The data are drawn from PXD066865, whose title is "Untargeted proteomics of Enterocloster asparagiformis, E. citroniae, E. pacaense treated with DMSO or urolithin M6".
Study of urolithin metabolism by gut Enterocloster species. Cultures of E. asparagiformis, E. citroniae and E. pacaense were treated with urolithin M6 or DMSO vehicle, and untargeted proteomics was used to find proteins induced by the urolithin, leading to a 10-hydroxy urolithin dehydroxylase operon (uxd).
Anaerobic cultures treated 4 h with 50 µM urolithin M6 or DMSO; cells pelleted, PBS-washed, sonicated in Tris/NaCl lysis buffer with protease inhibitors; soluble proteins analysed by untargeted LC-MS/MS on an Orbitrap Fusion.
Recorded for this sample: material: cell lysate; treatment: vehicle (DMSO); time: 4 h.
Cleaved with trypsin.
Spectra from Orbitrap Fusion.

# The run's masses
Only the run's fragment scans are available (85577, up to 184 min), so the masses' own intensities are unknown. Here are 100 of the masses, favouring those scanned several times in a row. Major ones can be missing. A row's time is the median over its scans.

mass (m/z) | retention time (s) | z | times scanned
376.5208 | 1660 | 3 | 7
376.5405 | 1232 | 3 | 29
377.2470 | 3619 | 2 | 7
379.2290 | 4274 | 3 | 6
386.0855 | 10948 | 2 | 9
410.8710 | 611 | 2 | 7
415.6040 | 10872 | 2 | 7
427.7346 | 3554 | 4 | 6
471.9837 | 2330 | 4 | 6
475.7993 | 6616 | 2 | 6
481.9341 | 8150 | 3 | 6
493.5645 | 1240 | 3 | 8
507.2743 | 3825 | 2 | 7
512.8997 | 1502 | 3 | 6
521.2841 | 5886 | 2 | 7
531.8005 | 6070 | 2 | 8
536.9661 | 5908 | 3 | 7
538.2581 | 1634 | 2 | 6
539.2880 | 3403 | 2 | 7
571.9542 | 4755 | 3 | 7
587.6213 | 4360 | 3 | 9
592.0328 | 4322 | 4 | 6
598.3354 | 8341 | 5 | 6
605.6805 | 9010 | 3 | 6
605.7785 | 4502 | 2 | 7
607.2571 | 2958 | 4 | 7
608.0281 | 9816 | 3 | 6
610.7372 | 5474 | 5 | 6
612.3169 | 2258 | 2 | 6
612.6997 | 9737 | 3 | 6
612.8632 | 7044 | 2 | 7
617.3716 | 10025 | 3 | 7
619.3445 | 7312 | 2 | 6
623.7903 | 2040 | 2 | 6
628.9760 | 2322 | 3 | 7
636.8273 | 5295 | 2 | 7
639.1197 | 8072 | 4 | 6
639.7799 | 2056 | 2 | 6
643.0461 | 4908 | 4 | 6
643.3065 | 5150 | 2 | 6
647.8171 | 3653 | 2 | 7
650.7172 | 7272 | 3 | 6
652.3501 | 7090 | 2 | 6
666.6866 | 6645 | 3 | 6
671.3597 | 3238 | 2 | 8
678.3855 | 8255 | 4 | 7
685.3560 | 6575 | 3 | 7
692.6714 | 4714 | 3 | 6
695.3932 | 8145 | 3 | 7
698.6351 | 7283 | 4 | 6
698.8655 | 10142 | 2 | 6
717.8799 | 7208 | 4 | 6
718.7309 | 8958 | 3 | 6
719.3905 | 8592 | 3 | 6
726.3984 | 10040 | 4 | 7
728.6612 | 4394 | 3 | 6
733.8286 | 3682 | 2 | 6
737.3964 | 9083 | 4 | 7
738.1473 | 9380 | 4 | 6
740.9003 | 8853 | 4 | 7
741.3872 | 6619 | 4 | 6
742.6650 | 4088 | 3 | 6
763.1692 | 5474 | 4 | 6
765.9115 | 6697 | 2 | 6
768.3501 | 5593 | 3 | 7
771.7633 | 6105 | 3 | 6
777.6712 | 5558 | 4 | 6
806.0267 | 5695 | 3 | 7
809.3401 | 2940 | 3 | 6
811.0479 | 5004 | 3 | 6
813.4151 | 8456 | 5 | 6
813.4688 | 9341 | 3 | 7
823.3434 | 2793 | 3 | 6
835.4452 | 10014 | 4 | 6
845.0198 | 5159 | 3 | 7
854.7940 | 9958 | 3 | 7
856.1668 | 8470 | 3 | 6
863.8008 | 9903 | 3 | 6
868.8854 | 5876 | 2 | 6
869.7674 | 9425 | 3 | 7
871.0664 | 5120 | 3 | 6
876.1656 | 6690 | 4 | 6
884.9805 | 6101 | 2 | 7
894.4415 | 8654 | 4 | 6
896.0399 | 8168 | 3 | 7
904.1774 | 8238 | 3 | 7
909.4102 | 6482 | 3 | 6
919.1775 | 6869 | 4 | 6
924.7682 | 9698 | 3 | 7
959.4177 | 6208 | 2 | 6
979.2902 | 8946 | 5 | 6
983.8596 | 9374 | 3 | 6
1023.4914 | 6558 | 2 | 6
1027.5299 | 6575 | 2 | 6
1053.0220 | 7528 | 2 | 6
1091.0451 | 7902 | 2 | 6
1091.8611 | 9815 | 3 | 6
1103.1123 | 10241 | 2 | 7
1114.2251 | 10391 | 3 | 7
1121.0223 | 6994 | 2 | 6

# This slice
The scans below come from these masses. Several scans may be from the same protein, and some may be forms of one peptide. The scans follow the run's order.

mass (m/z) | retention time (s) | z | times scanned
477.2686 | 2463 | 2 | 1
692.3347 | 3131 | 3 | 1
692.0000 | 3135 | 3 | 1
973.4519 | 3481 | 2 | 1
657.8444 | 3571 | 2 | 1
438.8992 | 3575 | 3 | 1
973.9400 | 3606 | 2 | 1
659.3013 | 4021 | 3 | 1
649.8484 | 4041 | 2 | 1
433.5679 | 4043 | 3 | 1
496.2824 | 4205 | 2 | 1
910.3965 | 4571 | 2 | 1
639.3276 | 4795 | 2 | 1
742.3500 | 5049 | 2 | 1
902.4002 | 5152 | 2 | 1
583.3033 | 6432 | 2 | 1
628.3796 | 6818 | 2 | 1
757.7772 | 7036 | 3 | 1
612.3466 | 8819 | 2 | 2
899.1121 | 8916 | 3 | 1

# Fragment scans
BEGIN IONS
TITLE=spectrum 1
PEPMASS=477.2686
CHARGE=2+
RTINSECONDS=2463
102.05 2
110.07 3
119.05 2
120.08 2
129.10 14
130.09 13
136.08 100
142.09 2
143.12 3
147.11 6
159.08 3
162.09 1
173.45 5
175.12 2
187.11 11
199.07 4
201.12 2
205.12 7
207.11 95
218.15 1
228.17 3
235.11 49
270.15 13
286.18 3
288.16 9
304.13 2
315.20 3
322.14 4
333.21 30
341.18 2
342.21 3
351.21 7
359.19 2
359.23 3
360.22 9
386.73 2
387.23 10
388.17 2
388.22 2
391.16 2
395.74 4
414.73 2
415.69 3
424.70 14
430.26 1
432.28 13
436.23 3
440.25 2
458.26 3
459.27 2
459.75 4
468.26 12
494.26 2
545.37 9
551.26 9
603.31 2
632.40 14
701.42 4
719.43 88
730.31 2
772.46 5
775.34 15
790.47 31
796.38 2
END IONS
Ranking: {"YASSLVK(cm)K": "likely, 75%", "none of these": "long shot, 25%"}
Source protein: Large ribosomal subunit protein uL22 (rplV, A0A3E2V8W1, Enterocloster citroniae), if the peptide is right
Peak labels: 129.10 (y1-H2O) | 130.09 (y1-NH3) | 136.08 (Imm-Y) | 147.11 (y1) | 159.08 (AS internal) | 201.12 (SL internal) | 207.11 (a2) | 235.11 (b2) | 270.15 (SSL-H2O internal) | 286.18 (VK(cm) internal) | 288.16 (SSL internal) | 304.13 (b3-H2O) | 315.20 (y2-H2O) | 322.14 (b3) | 333.21 (y2) | 351.21 (y6-H2O²⁺) | 360.22 (y6²⁺) | 387.23 (y7-NH3²⁺) | 391.16 (b4-H2O) | 395.74 (y7²⁺) | 432.28 (y3) | 468.26 (prec-H2O²⁺) | 545.37 (y4) | 603.31 (b6-H2O) | 632.40 (y5) | 701.42 (y6-H2O) | 719.43 (y6) | 772.46 (y7-H2O) | 790.47 (y7)

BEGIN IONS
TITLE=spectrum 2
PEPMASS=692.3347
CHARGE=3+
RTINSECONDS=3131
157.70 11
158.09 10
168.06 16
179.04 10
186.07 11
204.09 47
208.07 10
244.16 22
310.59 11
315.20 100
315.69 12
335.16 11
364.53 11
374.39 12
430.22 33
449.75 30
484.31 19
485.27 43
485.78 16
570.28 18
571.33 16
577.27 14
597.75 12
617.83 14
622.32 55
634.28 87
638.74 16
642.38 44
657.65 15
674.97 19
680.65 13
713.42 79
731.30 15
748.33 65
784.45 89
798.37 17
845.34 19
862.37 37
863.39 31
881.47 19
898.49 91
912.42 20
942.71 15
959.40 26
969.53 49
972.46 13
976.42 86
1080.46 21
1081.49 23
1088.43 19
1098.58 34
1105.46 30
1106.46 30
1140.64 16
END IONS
Ranking: {"KLLESAAANAENNNGM(ox)DPAK via the M+1 peak": "near certain, 99%"}
Source protein: Large ribosomal subunit protein uL22 (rplV, A0A3E2V8W1, Enterocloster citroniae)
Peak labels: 315.20 (y3) | 430.22 (y4) | 449.75 (b9²⁺) | 484.31 (b4) | 485.27 (b10²⁺) | 570.28 (y6-CH4SO) | 571.33 (b5) | 577.27 (y5) | 634.28 (y6) | 642.38 (b6) | 713.42 (b7) | 731.30 (y7-NH3) | 748.33 (y7) | 784.45 (b8) | 798.37 (y8-CH4SO) | 845.34 (y8-NH3) | 862.37 (y8) | 881.47 (b9-NH3) | 898.49 (b9) | 912.42 (y9-CH4SO) | 959.40 (y9-NH3) | 969.53 (b10) | 976.42 (y9) | 1088.43 (y10-NH3) | 1098.58 (b11) | 1105.46 (y10)

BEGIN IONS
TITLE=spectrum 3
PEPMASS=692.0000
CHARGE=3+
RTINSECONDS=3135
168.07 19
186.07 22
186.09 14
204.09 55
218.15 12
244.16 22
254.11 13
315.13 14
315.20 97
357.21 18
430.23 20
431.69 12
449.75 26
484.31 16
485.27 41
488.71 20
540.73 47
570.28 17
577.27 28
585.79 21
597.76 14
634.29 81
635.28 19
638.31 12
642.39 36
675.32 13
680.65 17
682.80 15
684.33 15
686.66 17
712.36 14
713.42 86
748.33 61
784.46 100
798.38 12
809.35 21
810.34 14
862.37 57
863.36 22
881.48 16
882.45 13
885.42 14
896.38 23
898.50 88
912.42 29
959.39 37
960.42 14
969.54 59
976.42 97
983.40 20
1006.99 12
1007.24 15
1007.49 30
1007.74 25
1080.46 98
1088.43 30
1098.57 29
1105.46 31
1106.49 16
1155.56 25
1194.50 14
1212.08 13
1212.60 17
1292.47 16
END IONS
Ranking: {"KLLESAAANAENNNGM(ox)DPAK": "near certain, 99%"}
Source protein: Large ribosomal subunit protein uL22 (rplV, A0A3E2V8W1, Enterocloster citroniae)
Peak labels: 218.15 (y2) | 315.13 (NAE internal) | 315.20 (y3) | 357.21 (b7²⁺) | 430.23 (y4) | 431.69 (y8²⁺) | 449.75 (b9²⁺) | 484.31 (b4) | 485.27 (b10²⁺) | 488.71 (y9²⁺) | 577.27 (y5) | 634.29 (y6) | 642.39 (b6) | 684.33 (y7-CH4SO) | 712.36 (b14-NH3²⁺) | 713.42 (b7) | 748.33 (y7) | 784.46 (b8) | 798.38 (y8-CH4SO) | 862.37 (y8) | 881.48 (b9-NH3) | 898.50 (b9) | 912.42 (y9-CH4SO) | 959.39 (y9-NH3) | 969.54 (b10) | 976.42 (y9) | 1088.43 (y10-NH3) | 1098.57 (b11) | 1105.46 (y10)

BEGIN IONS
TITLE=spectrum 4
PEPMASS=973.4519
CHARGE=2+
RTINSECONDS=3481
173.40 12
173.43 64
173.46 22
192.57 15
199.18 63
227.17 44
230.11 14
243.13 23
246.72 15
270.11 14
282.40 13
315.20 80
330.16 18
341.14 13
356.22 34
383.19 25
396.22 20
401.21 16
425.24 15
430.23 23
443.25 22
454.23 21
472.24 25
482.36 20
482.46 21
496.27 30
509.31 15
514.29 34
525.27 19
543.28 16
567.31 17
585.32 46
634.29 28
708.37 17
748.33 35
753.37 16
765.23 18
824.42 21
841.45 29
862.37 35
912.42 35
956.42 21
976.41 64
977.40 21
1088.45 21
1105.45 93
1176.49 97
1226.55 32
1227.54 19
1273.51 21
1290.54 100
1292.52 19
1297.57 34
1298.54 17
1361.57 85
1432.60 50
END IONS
Against scan 3, the neutral mass is about 128.09 Da lighter. The peaks in common include scan 3's y3, y4, y6, y7, y8, y9 and y10. Moved by the same mass: that scan's b4 to 356.22 (b3 here), b6 to 514.29 (b5 here), b7 to 585.32 (b6 here).
Ranking: {"LLESAAANAENNNGM(ox)DPAK": "near certain, 99%"}
Source protein: Large ribosomal subunit protein uL22 (rplV, A0A3E2V8W1, Enterocloster citroniae)
Peak labels: 199.18 (a2) | 227.17 (b2) | 243.13 (LE internal) | 315.20 (y3) | 330.16 (LES internal) | 356.22 (b3) | 425.24 (b4-H2O) | 430.23 (y4) | 443.25 (b4) | 496.27 (b5-H2O) | 514.29 (b5) | 567.31 (b6-H2O) | 585.32 (b6) | 634.29 (y6) | 748.33 (y7) | 753.37 (b8-NH3) | 824.42 (b9-NH3) | 862.37 (y8) | 912.42 (y9-CH4SO) | 976.41 (y9) | 1105.45 (y10) | 1176.49 (y11) | 1273.51 (y12-NH3) | 1290.54 (y12) | 1297.57 (y13-CH4SO) | 1361.57 (y13) | 1432.60 (y14)

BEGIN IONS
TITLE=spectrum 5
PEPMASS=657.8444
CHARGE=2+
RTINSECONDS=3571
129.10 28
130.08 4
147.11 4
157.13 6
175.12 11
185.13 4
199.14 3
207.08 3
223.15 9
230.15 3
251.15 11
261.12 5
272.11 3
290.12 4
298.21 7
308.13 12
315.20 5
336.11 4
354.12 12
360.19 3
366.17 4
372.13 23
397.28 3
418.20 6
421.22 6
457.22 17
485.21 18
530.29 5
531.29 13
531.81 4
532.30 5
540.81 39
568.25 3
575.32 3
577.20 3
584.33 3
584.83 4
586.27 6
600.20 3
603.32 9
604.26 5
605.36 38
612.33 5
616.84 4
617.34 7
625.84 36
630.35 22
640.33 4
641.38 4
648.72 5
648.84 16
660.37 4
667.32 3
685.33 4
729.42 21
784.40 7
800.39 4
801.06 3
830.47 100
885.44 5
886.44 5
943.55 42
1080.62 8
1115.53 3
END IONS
Ranking: {"M(ox)SHITVVLNER": "near certain, 99%"}
Source protein: Large ribosomal subunit protein uL22 (rplV, A0A3E2V8W1, Enterocloster citroniae)
Peak labels: 175.12 (y1) | 199.14 (VV internal) | 207.08 (a2) | 223.15 (HI-CO internal) | 251.15 (HI internal) | 308.13 (b3-CH4SO) | 354.12 (b3-H2O) | 372.13 (b3) | 418.20 (y3) | 421.22 (b4-CH4SO) | 457.22 (a4) | 485.21 (b4) | 531.29 (y4) | 531.81 (y9-H2O²⁺) | 532.30 (y9-NH3²⁺) | 540.81 (y9²⁺) | 568.25 (b5-H2O) | 575.32 (y10-H2O²⁺) | 584.33 (y10²⁺) | 584.83 (y10²⁺ isotope) | 586.27 (b5) | 625.84 (prec-CH4SO²⁺) | 630.35 (y5) | 648.84 (prec-H2O²⁺) | 667.32 (b6-H2O) | 685.33 (b6) | 729.42 (y6) | 784.40 (b7) | 830.47 (y7) | 943.55 (y8) | 1080.62 (y9)

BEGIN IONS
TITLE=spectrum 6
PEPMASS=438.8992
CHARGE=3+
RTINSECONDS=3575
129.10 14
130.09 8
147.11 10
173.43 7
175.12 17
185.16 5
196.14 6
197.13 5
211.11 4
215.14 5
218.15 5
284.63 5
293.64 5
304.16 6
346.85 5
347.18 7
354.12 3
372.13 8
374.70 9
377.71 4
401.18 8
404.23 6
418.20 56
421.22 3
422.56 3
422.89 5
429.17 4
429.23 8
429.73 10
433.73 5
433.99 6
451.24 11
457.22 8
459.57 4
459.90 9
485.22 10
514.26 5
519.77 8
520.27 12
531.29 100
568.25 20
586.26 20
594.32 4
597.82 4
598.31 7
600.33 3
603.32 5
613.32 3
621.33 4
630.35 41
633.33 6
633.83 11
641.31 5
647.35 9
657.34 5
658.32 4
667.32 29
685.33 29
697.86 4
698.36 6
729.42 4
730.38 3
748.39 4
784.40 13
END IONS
Same neutral mass as scan 5, at another charge and at about the same time. Recurring here: that scan's b5, b6, b7, y1, y3, y4, y5 and y6.
Ranking: {"M(ox)SHITVVLNER": "near certain, 99%"}
Source protein: Large ribosomal subunit protein uL22 (rplV, A0A3E2V8W1, Enterocloster citroniae)
Peak labels: 175.12 (y1) | 197.13 (IT-H2O internal) | 215.14 (IT internal) | 284.63 (b5-H2O²⁺) | 293.64 (b5²⁺) | 304.16 (y2) | 354.12 (b3-H2O) | 372.13 (b3) | 401.18 (y3-NH3) | 418.20 (y3) | 421.22 (b4-CH4SO) | 457.22 (a4) | 485.22 (b4) | 514.26 (y4-NH3) | 531.29 (y4) | 568.25 (b5-H2O) | 586.26 (b5) | 621.33 (b6-CH4SO) | 630.35 (y5) | 657.34 (a6) | 667.32 (b6-H2O) | 685.33 (b6) | 729.42 (y6) | 784.40 (b7)

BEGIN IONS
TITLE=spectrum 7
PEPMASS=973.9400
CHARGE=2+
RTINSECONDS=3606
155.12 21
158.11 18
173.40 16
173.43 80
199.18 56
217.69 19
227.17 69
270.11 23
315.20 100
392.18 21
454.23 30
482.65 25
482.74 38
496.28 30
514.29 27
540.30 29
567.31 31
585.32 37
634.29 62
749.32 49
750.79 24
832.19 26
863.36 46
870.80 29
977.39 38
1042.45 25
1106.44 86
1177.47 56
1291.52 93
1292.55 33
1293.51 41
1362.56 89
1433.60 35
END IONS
Against scan 4, this peptide measures about 0.98 Da heavier. Shared peaks include that scan's b2, b5, b6, y3 and y6. Shifted by that mass: scan 4's y7 to 749.32, y8 to 863.36, y9 to 977.39, y10 to 1106.44, y11 to 1177.47.
Ranking: {"LLESAAANAENNN(deam)GM(ox)DPAK": "very likely, 95%"}
Source protein: Large ribosomal subunit protein uL22 (rplV, A0A3E2V8W1, Enterocloster citroniae)
Peak labels: 199.18 (a2) | 227.17 (b2) | 315.20 (y3) | 496.28 (b5-H2O) | 514.29 (b5) | 567.31 (b6-H2O) | 585.32 (b6) | 634.29 (y6) | 749.32 (y7) | 863.36 (y8) | 977.39 (y9) | 1106.44 (y10) | 1177.47 (y11) | 1291.52 (y12) | 1362.56 (y13) | 1433.60 (y14)

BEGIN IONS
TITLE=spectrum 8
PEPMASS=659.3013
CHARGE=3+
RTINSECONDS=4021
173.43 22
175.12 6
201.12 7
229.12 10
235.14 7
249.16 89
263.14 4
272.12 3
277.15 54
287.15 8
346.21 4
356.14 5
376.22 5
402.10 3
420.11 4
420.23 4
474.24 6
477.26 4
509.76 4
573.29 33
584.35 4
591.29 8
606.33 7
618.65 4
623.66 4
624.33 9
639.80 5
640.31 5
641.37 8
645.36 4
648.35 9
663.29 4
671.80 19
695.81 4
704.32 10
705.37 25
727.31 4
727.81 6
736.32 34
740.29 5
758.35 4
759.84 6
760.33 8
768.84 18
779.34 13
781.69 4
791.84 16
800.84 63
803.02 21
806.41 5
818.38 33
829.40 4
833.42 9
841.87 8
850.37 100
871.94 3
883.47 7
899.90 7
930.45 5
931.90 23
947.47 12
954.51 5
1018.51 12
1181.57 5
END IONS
Ranking: {"LYVEEC[+58.0055]YANQGPTM[+15.9949]KR": "very likely, 90%"}
Source protein: Large ribosomal subunit protein uL22 (rplV, A0A3E2V8W1, Enterocloster citroniae)
Peak labels: 175.12 (y1) | 201.12 (VE-CO internal) | 229.12 (VE internal) | 235.14 (YV-CO internal) | 249.16 (a2) | 263.14 (YV internal) | 277.15 (b2) | 376.22 (b3) | 402.10 (EEC[+58.0055]-H2O internal) | 420.11 (EEC[+58.0055] internal) | 474.24 (y8²⁺) | 509.76 (y9²⁺) | 584.35 (y5-CH4SO) | 591.29 (y10²⁺) | 639.80 (y11-CH4SO²⁺) | 641.37 (y6-CH4SO) | 648.35 (y5) | 663.29 (y11-NH3²⁺) | 671.80 (y11²⁺) | 704.32 (y12-CH4SO²⁺) | 705.37 (y6) | 727.31 (y12-H2O²⁺) | 727.81 (y12-NH3²⁺) | 736.32 (y12²⁺) | 768.84 (y13-CH4SO²⁺) | 791.84 (y13-H2O²⁺) | 800.84 (y13²⁺) | 818.38 (y14-CH4SO²⁺) | 833.42 (y7) | 841.87 (y14-NH3²⁺) | 850.37 (y14²⁺) | 899.90 (y15-CH4SO²⁺) | 930.45 (y8-NH3) | 931.90 (y15²⁺) | 947.47 (y8) | 954.51 (y9-CH4SO) | 1018.51 (y9) | 1181.57 (y10)

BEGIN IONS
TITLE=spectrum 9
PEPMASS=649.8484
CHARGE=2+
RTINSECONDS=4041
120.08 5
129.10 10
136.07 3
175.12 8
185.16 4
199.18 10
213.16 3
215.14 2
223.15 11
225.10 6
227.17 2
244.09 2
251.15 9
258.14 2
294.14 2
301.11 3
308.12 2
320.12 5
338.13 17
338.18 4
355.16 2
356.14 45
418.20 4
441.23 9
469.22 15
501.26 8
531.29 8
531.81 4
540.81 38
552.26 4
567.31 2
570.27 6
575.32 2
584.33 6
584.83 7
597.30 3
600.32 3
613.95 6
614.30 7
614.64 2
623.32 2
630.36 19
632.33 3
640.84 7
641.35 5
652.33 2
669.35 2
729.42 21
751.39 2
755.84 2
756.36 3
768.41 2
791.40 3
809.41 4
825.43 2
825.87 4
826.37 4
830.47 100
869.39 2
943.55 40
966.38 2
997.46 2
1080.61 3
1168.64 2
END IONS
Relative to scan 5, this peptide measures about 15.99 Da lighter. The peaks in common include that scan's y4, y5, y6, y7, y8, y9, y9²⁺ and y10²⁺. Moved by the same mass: that scan's b3 to 356.14, b4 to 469.22, b5 to 570.27, b7 to 768.41.
Ranking: {"MSHITVVLNER": "near certain, 99%"}
Source protein: Large ribosomal subunit protein uL22 (rplV, A0A3E2V8W1, Enterocloster citroniae)
Peak labels: 175.12 (y1) | 185.16 (VL-CO internal) | 213.16 (VL internal) | 215.14 (IT internal) | 223.15 (HI-CO internal) | 225.10 (SH internal) | 244.09 (NE internal) | 251.15 (HI internal) | 338.13 (b3-H2O) | 338.18 (SHI internal) | 356.14 (b3) | 418.20 (y3) | 441.23 (a4) | 469.22 (b4) | 531.29 (y4) | 531.81 (y9-H2O²⁺) | 540.81 (y9²⁺) | 552.26 (b5-H2O) | 570.27 (b5) | 575.32 (y10-H2O²⁺) | 584.33 (y10²⁺) | 584.83 (y10²⁺ isotope) | 630.36 (y5) | 640.84 (prec-H2O²⁺) | 729.42 (y6) | 768.41 (b7) | 830.47 (y7) | 943.55 (y8) | 1080.61 (y9)

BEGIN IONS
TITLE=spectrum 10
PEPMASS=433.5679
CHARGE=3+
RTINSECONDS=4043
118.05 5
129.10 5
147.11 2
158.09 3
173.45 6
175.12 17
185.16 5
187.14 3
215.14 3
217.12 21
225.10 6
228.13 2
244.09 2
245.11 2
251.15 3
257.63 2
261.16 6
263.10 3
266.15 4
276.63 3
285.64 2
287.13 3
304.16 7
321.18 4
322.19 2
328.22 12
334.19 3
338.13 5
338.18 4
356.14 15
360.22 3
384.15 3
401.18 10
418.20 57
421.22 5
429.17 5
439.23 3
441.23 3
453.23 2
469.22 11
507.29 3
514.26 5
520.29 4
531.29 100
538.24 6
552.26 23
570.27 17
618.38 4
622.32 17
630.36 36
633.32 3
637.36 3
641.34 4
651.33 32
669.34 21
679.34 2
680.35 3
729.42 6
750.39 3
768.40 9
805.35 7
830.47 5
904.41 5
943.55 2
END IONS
Same neutral mass as scan 9, at another charge and at about the same time. Shared peaks include scan 9's b7, y1, y3, y4, y5, y6, y7 and y8.
Ranking: {"MSHITVVLNER": "near certain, 99%"}
Source protein: Large ribosomal subunit protein uL22 (rplV, A0A3E2V8W1, Enterocloster citroniae)
Peak labels: 158.09 (y1-NH3) | 175.12 (y1) | 187.14 (IT-CO internal) | 215.14 (IT internal) | 225.10 (SH internal) | 228.13 (LN internal) | 244.09 (NE internal) | 251.15 (HI internal) | 257.63 (y4-NH3²⁺) | 266.15 (y4²⁺) | 276.63 (b5-H2O²⁺) | 285.64 (b5²⁺) | 287.13 (y2-NH3) | 304.16 (y2) | 338.13 (b3-H2O) | 338.18 (SHI internal) | 356.14 (b3) | 401.18 (y3-NH3) | 418.20 (y3) | 439.23 (SHIT internal) | 441.23 (a4) | 469.22 (b4) | 514.26 (y4-NH3) | 531.29 (y4) | 552.26 (b5-H2O) | 570.27 (b5) | 630.36 (y5) | 641.34 (a6) | 651.33 (b6-H2O) | 669.34 (b6) | 729.42 (y6) | 750.39 (b7-H2O) | 768.40 (b7) | 830.47 (y7) | 943.55 (y8)

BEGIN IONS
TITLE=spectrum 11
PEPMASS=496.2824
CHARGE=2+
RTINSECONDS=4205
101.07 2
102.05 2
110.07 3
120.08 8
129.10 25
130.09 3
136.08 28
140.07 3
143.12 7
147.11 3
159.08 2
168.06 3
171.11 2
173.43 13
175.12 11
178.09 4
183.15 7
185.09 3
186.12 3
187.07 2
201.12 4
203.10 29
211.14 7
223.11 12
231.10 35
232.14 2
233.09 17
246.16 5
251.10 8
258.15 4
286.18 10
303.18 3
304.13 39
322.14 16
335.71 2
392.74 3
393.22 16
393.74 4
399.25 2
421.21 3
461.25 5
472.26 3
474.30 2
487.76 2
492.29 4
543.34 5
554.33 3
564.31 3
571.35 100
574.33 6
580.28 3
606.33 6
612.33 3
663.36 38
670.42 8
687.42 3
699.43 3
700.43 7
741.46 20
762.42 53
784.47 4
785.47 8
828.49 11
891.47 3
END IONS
Ranking: {"YSAVPIVSR": "near certain, 99%"}
Source protein: CBS domain-containing protein (ABID13_003274, A0A3E2VB62, Enterocloster citroniae)
Peak labels: 136.08 (Imm-Y) | 143.12 (AV-CO internal) | 159.08 (SA internal) | 171.11 (AV internal) | 175.12 (y1) | 183.15 (PI-CO internal) | 211.14 (PI internal) | 223.11 (a2) | 233.09 (b2-H2O) | 251.10 (b2) | 258.15 (SAV internal) | 286.18 (y5²⁺) | 304.13 (b3-H2O) | 322.14 (b3) | 335.71 (y6²⁺) | 421.21 (b4) | 474.30 (y4) | 487.76 (prec-NH3²⁺) | 554.33 (y5-NH3) | 571.35 (y5) | 670.42 (y6) | 741.46 (y7) | 828.49 (y8)
Further peaks fit a co-eluting peptide: RFPAVKPLITGQR, 3+, precursor 494.97. Ions: 303.18 (y2) | 461.25 (y4) | 472.26 (b4) | 574.33 (y5) | 687.42 (y6) | 699.43 (b6) | 784.47 (y7)

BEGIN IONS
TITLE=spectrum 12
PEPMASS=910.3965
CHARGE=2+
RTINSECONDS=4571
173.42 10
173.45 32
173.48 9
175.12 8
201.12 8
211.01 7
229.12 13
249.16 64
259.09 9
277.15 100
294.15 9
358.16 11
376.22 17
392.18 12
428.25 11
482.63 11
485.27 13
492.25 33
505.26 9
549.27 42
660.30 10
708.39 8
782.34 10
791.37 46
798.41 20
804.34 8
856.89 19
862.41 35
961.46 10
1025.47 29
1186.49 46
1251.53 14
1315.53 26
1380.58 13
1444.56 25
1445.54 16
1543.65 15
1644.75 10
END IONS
Relative to scan 8, the neutral mass is about 156.10 Da lighter. Recurring here: scan 8's b2 and b3. Shifted by that mass: scan 8's y5 to 492.25 (y4 here), y6 to 549.27 (y5 here), y8 to 791.37 (y7 here), y9 to 862.41 (y8 here), y10 to 1025.47 (y9 here).
Ranking: {"LYVEEC[+58.0055]YANQGPTM[+15.9949]K": "very likely, 90%"}
Source protein: Large ribosomal subunit protein uL22 (rplV, A0A3E2V8W1, Enterocloster citroniae)
Peak labels: 201.12 (VE-CO internal) | 229.12 (VE internal) | 249.16 (a2) | 259.09 (EE internal) | 277.15 (b2) | 294.15 (y2) | 358.16 (VEE internal) | 376.22 (b3) | 392.18 (YVE internal) | 428.25 (y4-CH4SO) | 485.27 (y5-CH4SO) | 492.25 (y4) | 505.26 (b4) | 549.27 (y5) | 660.30 (y6-NH3) | 791.37 (y7) | 798.41 (y8-CH4SO) | 862.41 (y8) | 1025.47 (y9) | 1186.49 (y10) | 1251.53 (y11-CH4SO) | 1315.53 (y11) | 1444.56 (y12) | 1543.65 (y13)

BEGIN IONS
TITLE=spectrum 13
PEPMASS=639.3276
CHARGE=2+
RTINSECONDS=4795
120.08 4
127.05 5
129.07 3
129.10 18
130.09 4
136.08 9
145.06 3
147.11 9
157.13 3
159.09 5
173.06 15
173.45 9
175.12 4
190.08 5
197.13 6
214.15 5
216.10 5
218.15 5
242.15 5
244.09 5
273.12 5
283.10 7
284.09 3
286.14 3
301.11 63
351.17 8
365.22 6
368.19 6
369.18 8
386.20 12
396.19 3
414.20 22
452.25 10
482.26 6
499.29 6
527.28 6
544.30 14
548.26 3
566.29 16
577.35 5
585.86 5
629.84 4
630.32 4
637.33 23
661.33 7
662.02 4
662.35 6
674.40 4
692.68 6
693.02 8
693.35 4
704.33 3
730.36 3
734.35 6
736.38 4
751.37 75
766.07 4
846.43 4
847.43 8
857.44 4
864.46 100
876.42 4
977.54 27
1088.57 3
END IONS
Ranking: {"GDQILNANSFAK": "near certain, 99%"}
Source protein: UDP-N-acetylglucosamine--N-acetylmuramyl-(pentapeptide) pyrophosphoryl-undecaprenol N-acetylglucosamine transferase (murG, A0ABV1DF68, Enterocloster hominis)
Peak labels: 120.08 (Imm-F) | 129.10 (y1-H2O) | 130.09 (y1-NH3) | 145.06 (a2) | 147.11 (y1) | 173.06 (b2) | 214.15 (QI-CO internal) | 216.10 (DQ-CO internal) | 218.15 (y2) | 242.15 (QI internal) | 244.09 (DQ internal) | 273.12 (a3) | 283.10 (b3-H2O) | 284.09 (b3-NH3) | 301.11 (b3) | 365.22 (y3) | 386.20 (a4) | 396.19 (b4-H2O) | 414.20 (b4) | 452.25 (y4) | 499.29 (a5) | 527.28 (b5) | 544.30 (y10-H2O²⁺) | 566.29 (y5) | 630.32 (prec-H2O²⁺) | 637.33 (y6) | 734.35 (y7-NH3) | 751.37 (y7) | 847.43 (y8-NH3) | 864.46 (y8) | 977.54 (y9) | 1088.57 (y10-NH3)

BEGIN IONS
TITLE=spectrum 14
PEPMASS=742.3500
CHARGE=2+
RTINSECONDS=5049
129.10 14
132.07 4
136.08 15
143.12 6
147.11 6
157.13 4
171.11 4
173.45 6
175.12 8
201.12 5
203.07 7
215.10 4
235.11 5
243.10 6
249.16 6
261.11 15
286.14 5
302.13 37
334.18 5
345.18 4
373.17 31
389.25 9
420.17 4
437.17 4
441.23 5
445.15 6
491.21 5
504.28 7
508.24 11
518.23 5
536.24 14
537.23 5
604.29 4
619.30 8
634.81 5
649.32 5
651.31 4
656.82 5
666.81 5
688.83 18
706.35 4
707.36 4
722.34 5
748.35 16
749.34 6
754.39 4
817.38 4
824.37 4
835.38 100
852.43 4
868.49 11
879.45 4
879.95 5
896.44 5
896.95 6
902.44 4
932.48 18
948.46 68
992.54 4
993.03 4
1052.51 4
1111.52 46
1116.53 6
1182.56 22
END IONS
Ranking: {"SDVAYISEDDTLR": "near certain, 99%"}
Source protein: CBS domain-containing protein (ABID13_003274, A0A3E2VB62, Enterocloster citroniae)
Peak labels: 136.08 (Imm-Y) | 143.12 (VA-CO internal) | 171.11 (VA internal) | 175.12 (y1) | 201.12 (IS internal) | 203.07 (b2) | 215.10 (DV internal) | 235.11 (AY internal) | 286.14 (DVA internal) | 302.13 (b3) | 334.18 (VAY internal) | 345.18 (a4) | 373.17 (b4) | 389.25 (y3) | 504.28 (y4) | 508.24 (a5) | 518.23 (b5-H2O) | 536.24 (b5) | 619.30 (y5) | 649.32 (b6) | 748.35 (y6) | 817.38 (y7-H2O) | 835.38 (y7) | 948.46 (y8) | 1111.52 (y9) | 1182.56 (y10)

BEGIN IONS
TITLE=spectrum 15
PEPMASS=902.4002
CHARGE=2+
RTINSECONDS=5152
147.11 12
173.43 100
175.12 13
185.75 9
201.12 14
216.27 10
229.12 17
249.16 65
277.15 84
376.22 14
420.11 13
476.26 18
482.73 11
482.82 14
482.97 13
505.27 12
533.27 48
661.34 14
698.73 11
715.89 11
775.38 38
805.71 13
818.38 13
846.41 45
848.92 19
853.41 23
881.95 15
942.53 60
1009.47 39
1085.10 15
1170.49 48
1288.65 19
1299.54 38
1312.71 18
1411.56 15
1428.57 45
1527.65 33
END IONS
Compared with scan 12, the neutral mass is about 15.99 Da lighter. Recurring here: that scan's b2, b3 and b4. Moved by the same mass: scan 12's y4 to 476.26, y5 to 533.27, y7 to 775.38, y8 to 846.41, y9 to 1009.47.
Ranking: {"LYVEEC[+58.0055]YANQGPTMK": "very likely, 90%"}
Source protein: Large ribosomal subunit protein uL22 (rplV, A0A3E2V8W1, Enterocloster citroniae)
Peak labels: 147.11 (y1) | 201.12 (VE-CO internal) | 229.12 (VE internal) | 249.16 (a2) | 277.15 (b2) | 376.22 (b3) | 420.11 (EEC[+58.0055] internal) | 476.26 (y4) | 505.27 (b4) | 533.27 (y5) | 661.34 (y6) | 775.38 (y7) | 846.41 (y8) | 1009.47 (y9) | 1170.49 (y10) | 1299.54 (y11) | 1411.56 (y12-NH3) | 1428.57 (y12) | 1527.65 (y13)

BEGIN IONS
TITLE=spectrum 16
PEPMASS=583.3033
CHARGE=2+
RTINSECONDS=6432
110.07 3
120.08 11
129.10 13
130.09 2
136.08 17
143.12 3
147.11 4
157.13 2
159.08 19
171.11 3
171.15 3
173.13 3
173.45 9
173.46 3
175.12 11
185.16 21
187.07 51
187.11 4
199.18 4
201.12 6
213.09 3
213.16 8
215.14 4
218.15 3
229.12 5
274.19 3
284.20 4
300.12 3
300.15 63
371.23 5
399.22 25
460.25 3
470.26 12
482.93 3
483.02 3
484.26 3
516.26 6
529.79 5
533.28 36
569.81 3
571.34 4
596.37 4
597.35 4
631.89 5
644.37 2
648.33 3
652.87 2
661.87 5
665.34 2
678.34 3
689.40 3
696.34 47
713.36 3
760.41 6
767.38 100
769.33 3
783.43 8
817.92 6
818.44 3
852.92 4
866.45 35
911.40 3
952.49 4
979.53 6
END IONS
Ranking: not identified

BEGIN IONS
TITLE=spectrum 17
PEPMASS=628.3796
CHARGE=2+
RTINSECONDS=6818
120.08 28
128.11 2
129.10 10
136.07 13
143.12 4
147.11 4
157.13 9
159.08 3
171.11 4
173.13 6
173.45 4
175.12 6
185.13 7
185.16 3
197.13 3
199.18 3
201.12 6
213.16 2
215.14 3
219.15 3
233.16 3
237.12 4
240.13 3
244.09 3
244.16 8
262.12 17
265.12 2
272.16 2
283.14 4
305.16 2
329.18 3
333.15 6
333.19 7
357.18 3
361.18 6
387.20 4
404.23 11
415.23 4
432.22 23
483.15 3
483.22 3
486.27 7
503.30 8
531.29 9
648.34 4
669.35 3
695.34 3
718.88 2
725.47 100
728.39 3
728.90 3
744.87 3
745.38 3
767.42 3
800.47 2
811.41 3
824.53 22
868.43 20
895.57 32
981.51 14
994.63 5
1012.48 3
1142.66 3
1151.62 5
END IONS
Ranking: {"GGFVAVPVVLAAR": "very likely, 90%"}
Source protein: UDP-N-acetylglucosamine--N-acetylmuramyl-(pentapeptide) pyrophosphoryl-undecaprenol N-acetylglucosamine transferase (murG, A0ABV1DF68, Enterocloster hominis)
Peak labels: 120.08 (Imm-F) | 143.12 (VA-CO internal) | 157.13 (LA-CO internal) | 171.11 (VA internal) | 175.12 (y1) | 185.13 (LA internal) | 185.16 (VL-CO internal) | 197.13 (VP internal) | 213.16 (VL internal) | 262.12 (b3) | 333.19 (a4) | 361.18 (b4) | 404.23 (a5) | 432.22 (b5) | 503.30 (a6) | 531.29 (b6) | 725.47 (y7) | 824.53 (y8) | 895.57 (y9) | 994.63 (y10)

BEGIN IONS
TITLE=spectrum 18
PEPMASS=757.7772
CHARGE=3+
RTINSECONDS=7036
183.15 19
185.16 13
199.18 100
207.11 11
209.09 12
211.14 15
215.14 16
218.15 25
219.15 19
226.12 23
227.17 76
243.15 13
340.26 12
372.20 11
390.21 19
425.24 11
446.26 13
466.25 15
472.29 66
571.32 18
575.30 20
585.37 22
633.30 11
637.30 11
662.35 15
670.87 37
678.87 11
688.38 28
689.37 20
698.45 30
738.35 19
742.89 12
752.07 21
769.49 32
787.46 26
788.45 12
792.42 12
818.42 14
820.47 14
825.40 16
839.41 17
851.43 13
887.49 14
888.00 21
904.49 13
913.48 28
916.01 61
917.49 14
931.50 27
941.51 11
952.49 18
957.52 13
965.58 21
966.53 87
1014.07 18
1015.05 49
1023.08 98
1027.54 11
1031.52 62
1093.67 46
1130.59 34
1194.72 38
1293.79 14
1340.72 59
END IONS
Ranking: {"IILTGGGTAGHVTPNLALIPSLR": "near certain, 99%"}
Source protein: UDP-N-acetylglucosamine--N-acetylmuramyl-(pentapeptide) pyrophosphoryl-undecaprenol N-acetylglucosamine transferase (murG, A0ABV1DF68, Enterocloster hominis)
Peak labels: 183.15 (IP-CO internal) | 199.18 (a2) | 211.14 (IP internal) | 215.14 (LT internal) | 227.17 (b2) | 340.26 (b3) | 472.29 (y4) | 585.37 (y5) | 698.45 (y6) | 769.49 (y7) | 916.01 (y19²⁺) | 957.52 (y20-H2O²⁺) | 966.53 (y20²⁺) | 1014.07 (y21-H2O²⁺) | 1023.08 (y21²⁺) | 1093.67 (y10) | 1194.72 (y11) | 1293.79 (y12)

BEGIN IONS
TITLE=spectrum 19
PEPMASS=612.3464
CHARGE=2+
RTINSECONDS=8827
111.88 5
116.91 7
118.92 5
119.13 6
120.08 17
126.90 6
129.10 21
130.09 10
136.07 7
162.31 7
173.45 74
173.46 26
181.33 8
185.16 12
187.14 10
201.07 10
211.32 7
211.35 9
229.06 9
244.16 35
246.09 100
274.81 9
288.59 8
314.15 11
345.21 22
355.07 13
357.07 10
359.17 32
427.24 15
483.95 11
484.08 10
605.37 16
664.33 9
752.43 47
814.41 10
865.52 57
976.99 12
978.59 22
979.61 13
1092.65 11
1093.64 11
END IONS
Ranking: {"MNILFFLTPK": "near certain, 99%"}
Source protein: CBS domain-containing protein (ABID13_003274, A0A3E2VB62, Enterocloster citroniae)
Peak labels: 120.08 (Imm-F) | 129.10 (y1-H2O) | 130.09 (y1-NH3) | 229.06 (b2-NH3) | 244.16 (y2) | 246.09 (b2) | 345.21 (y3) | 359.17 (b3) | 605.37 (y5) | 752.43 (y6) | 865.52 (y7) | 978.59 (y8) | 1092.65 (y9)

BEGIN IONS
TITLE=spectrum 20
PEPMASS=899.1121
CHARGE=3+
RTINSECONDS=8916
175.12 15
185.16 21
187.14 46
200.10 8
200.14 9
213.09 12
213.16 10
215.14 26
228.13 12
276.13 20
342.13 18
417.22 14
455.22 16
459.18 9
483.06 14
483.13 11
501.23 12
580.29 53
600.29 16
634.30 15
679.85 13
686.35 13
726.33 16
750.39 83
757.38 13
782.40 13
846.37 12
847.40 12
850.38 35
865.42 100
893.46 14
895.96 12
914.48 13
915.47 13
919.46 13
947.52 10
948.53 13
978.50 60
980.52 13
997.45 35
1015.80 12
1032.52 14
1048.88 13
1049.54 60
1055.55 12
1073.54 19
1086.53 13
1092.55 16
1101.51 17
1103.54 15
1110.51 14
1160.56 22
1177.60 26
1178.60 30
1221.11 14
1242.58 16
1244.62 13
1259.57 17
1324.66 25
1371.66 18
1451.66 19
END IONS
Ranking: {"VLEEESITNENLFQAIDGLYQNR": "near certain, 99%"}
Source protein: UDP-N-acetylglucosamine--N-acetylmuramyl-(pentapeptide) pyrophosphoryl-undecaprenol N-acetylglucosamine transferase (murG, A0ABV1DF68, Enterocloster hominis)
Peak labels: 175.12 (y1) | 185.16 (a2) | 187.14 (IT-CO internal) | 200.10 (QA internal) | 200.14 (NL-CO internal) | 213.16 (b2) | 215.14 (IT internal) | 228.13 (NL internal) | 276.13 (FQ internal) | 417.22 (y3) | 459.18 (TNEN internal) | 580.29 (y4) | 600.29 (b5) | 750.39 (y6) | 782.40 (b7-H2O) | 847.40 (y7-H2O) | 865.42 (y7) | 978.50 (y8) | 1032.52 (y9-NH3) | 1049.54 (y9) | 1160.56 (y10-NH3) | 1177.60 (y10) | 1178.60 (y10 isotope) | 1324.66 (y11) | 1371.66 (b12)

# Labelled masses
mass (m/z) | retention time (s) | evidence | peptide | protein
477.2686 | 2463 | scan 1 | YASSLVK(cm)K (uncertain) | rplV, if the peptide is right
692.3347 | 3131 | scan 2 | KLLESAAANAENNNGM(ox)DPAK via the M+1 peak | rplV
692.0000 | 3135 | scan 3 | KLLESAAANAENNNGM(ox)DPAK | rplV
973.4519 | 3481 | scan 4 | LLESAAANAENNNGM(ox)DPAK | rplV
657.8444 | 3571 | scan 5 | M(ox)SHITVVLNER | rplV
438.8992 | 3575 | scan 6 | M(ox)SHITVVLNER | rplV
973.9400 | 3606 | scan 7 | LLESAAANAENNN(deam)GM(ox)DPAK | rplV
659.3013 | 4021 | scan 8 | LYVEEC[+58.0055]YANQGPTM[+15.9949]KR | rplV
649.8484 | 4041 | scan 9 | MSHITVVLNER | rplV
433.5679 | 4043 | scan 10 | MSHITVVLNER | rplV
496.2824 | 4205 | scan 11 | YSAVPIVSR | CBS domain-containing protein (A0A3E2VB62)
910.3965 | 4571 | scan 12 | LYVEEC[+58.0055]YANQGPTM[+15.9949]K | rplV
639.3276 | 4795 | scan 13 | GDQILNANSFAK | murG
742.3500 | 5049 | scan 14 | SDVAYISEDDTLR | CBS domain-containing protein (A0A3E2VB62)
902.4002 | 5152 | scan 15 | LYVEEC[+58.0055]YANQGPTMK | rplV
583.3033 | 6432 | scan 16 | unassigned | -
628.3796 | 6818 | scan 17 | GGFVAVPVVLAAR | murG
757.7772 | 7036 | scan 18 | IILTGGGTAGHVTPNLALIPSLR | murG
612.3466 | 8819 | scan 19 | MNILFFLTPK | CBS domain-containing protein (A0A3E2VB62)
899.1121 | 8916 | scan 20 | VLEEESITNENLFQAIDGLYQNR | murG

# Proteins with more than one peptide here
- Scans 2, 3, 4, 5, 6, 7, 8, 9, 10, 12 and 15: 5 peptides of Large ribosomal subunit protein uL22 (rplV, A0A3E2V8W1, Enterocloster citroniae). These scans cover residues 67-102 and 118-128 of its 128 residues. Scan 1 may belong here too.
- Scans 11, 14 and 19: 3 peptides of CBS domain-containing protein (ABID13_003274, A0A3E2VB62, Enterocloster citroniae). These scans cover residues 1-23 and 34-42 of its 169 residues.
- Scans 13, 17, 18 and 20: 4 peptides of UDP-N-acetylglucosamine--N-acetylmuramyl-(pentapeptide) pyrophosphoryl-undecaprenol N-acetylglucosamine transferase (murG, A0ABV1DF68, Enterocloster hominis). These scans cover residues 4-26, 99-111, 287-298 and 304-326 of its 356 residues.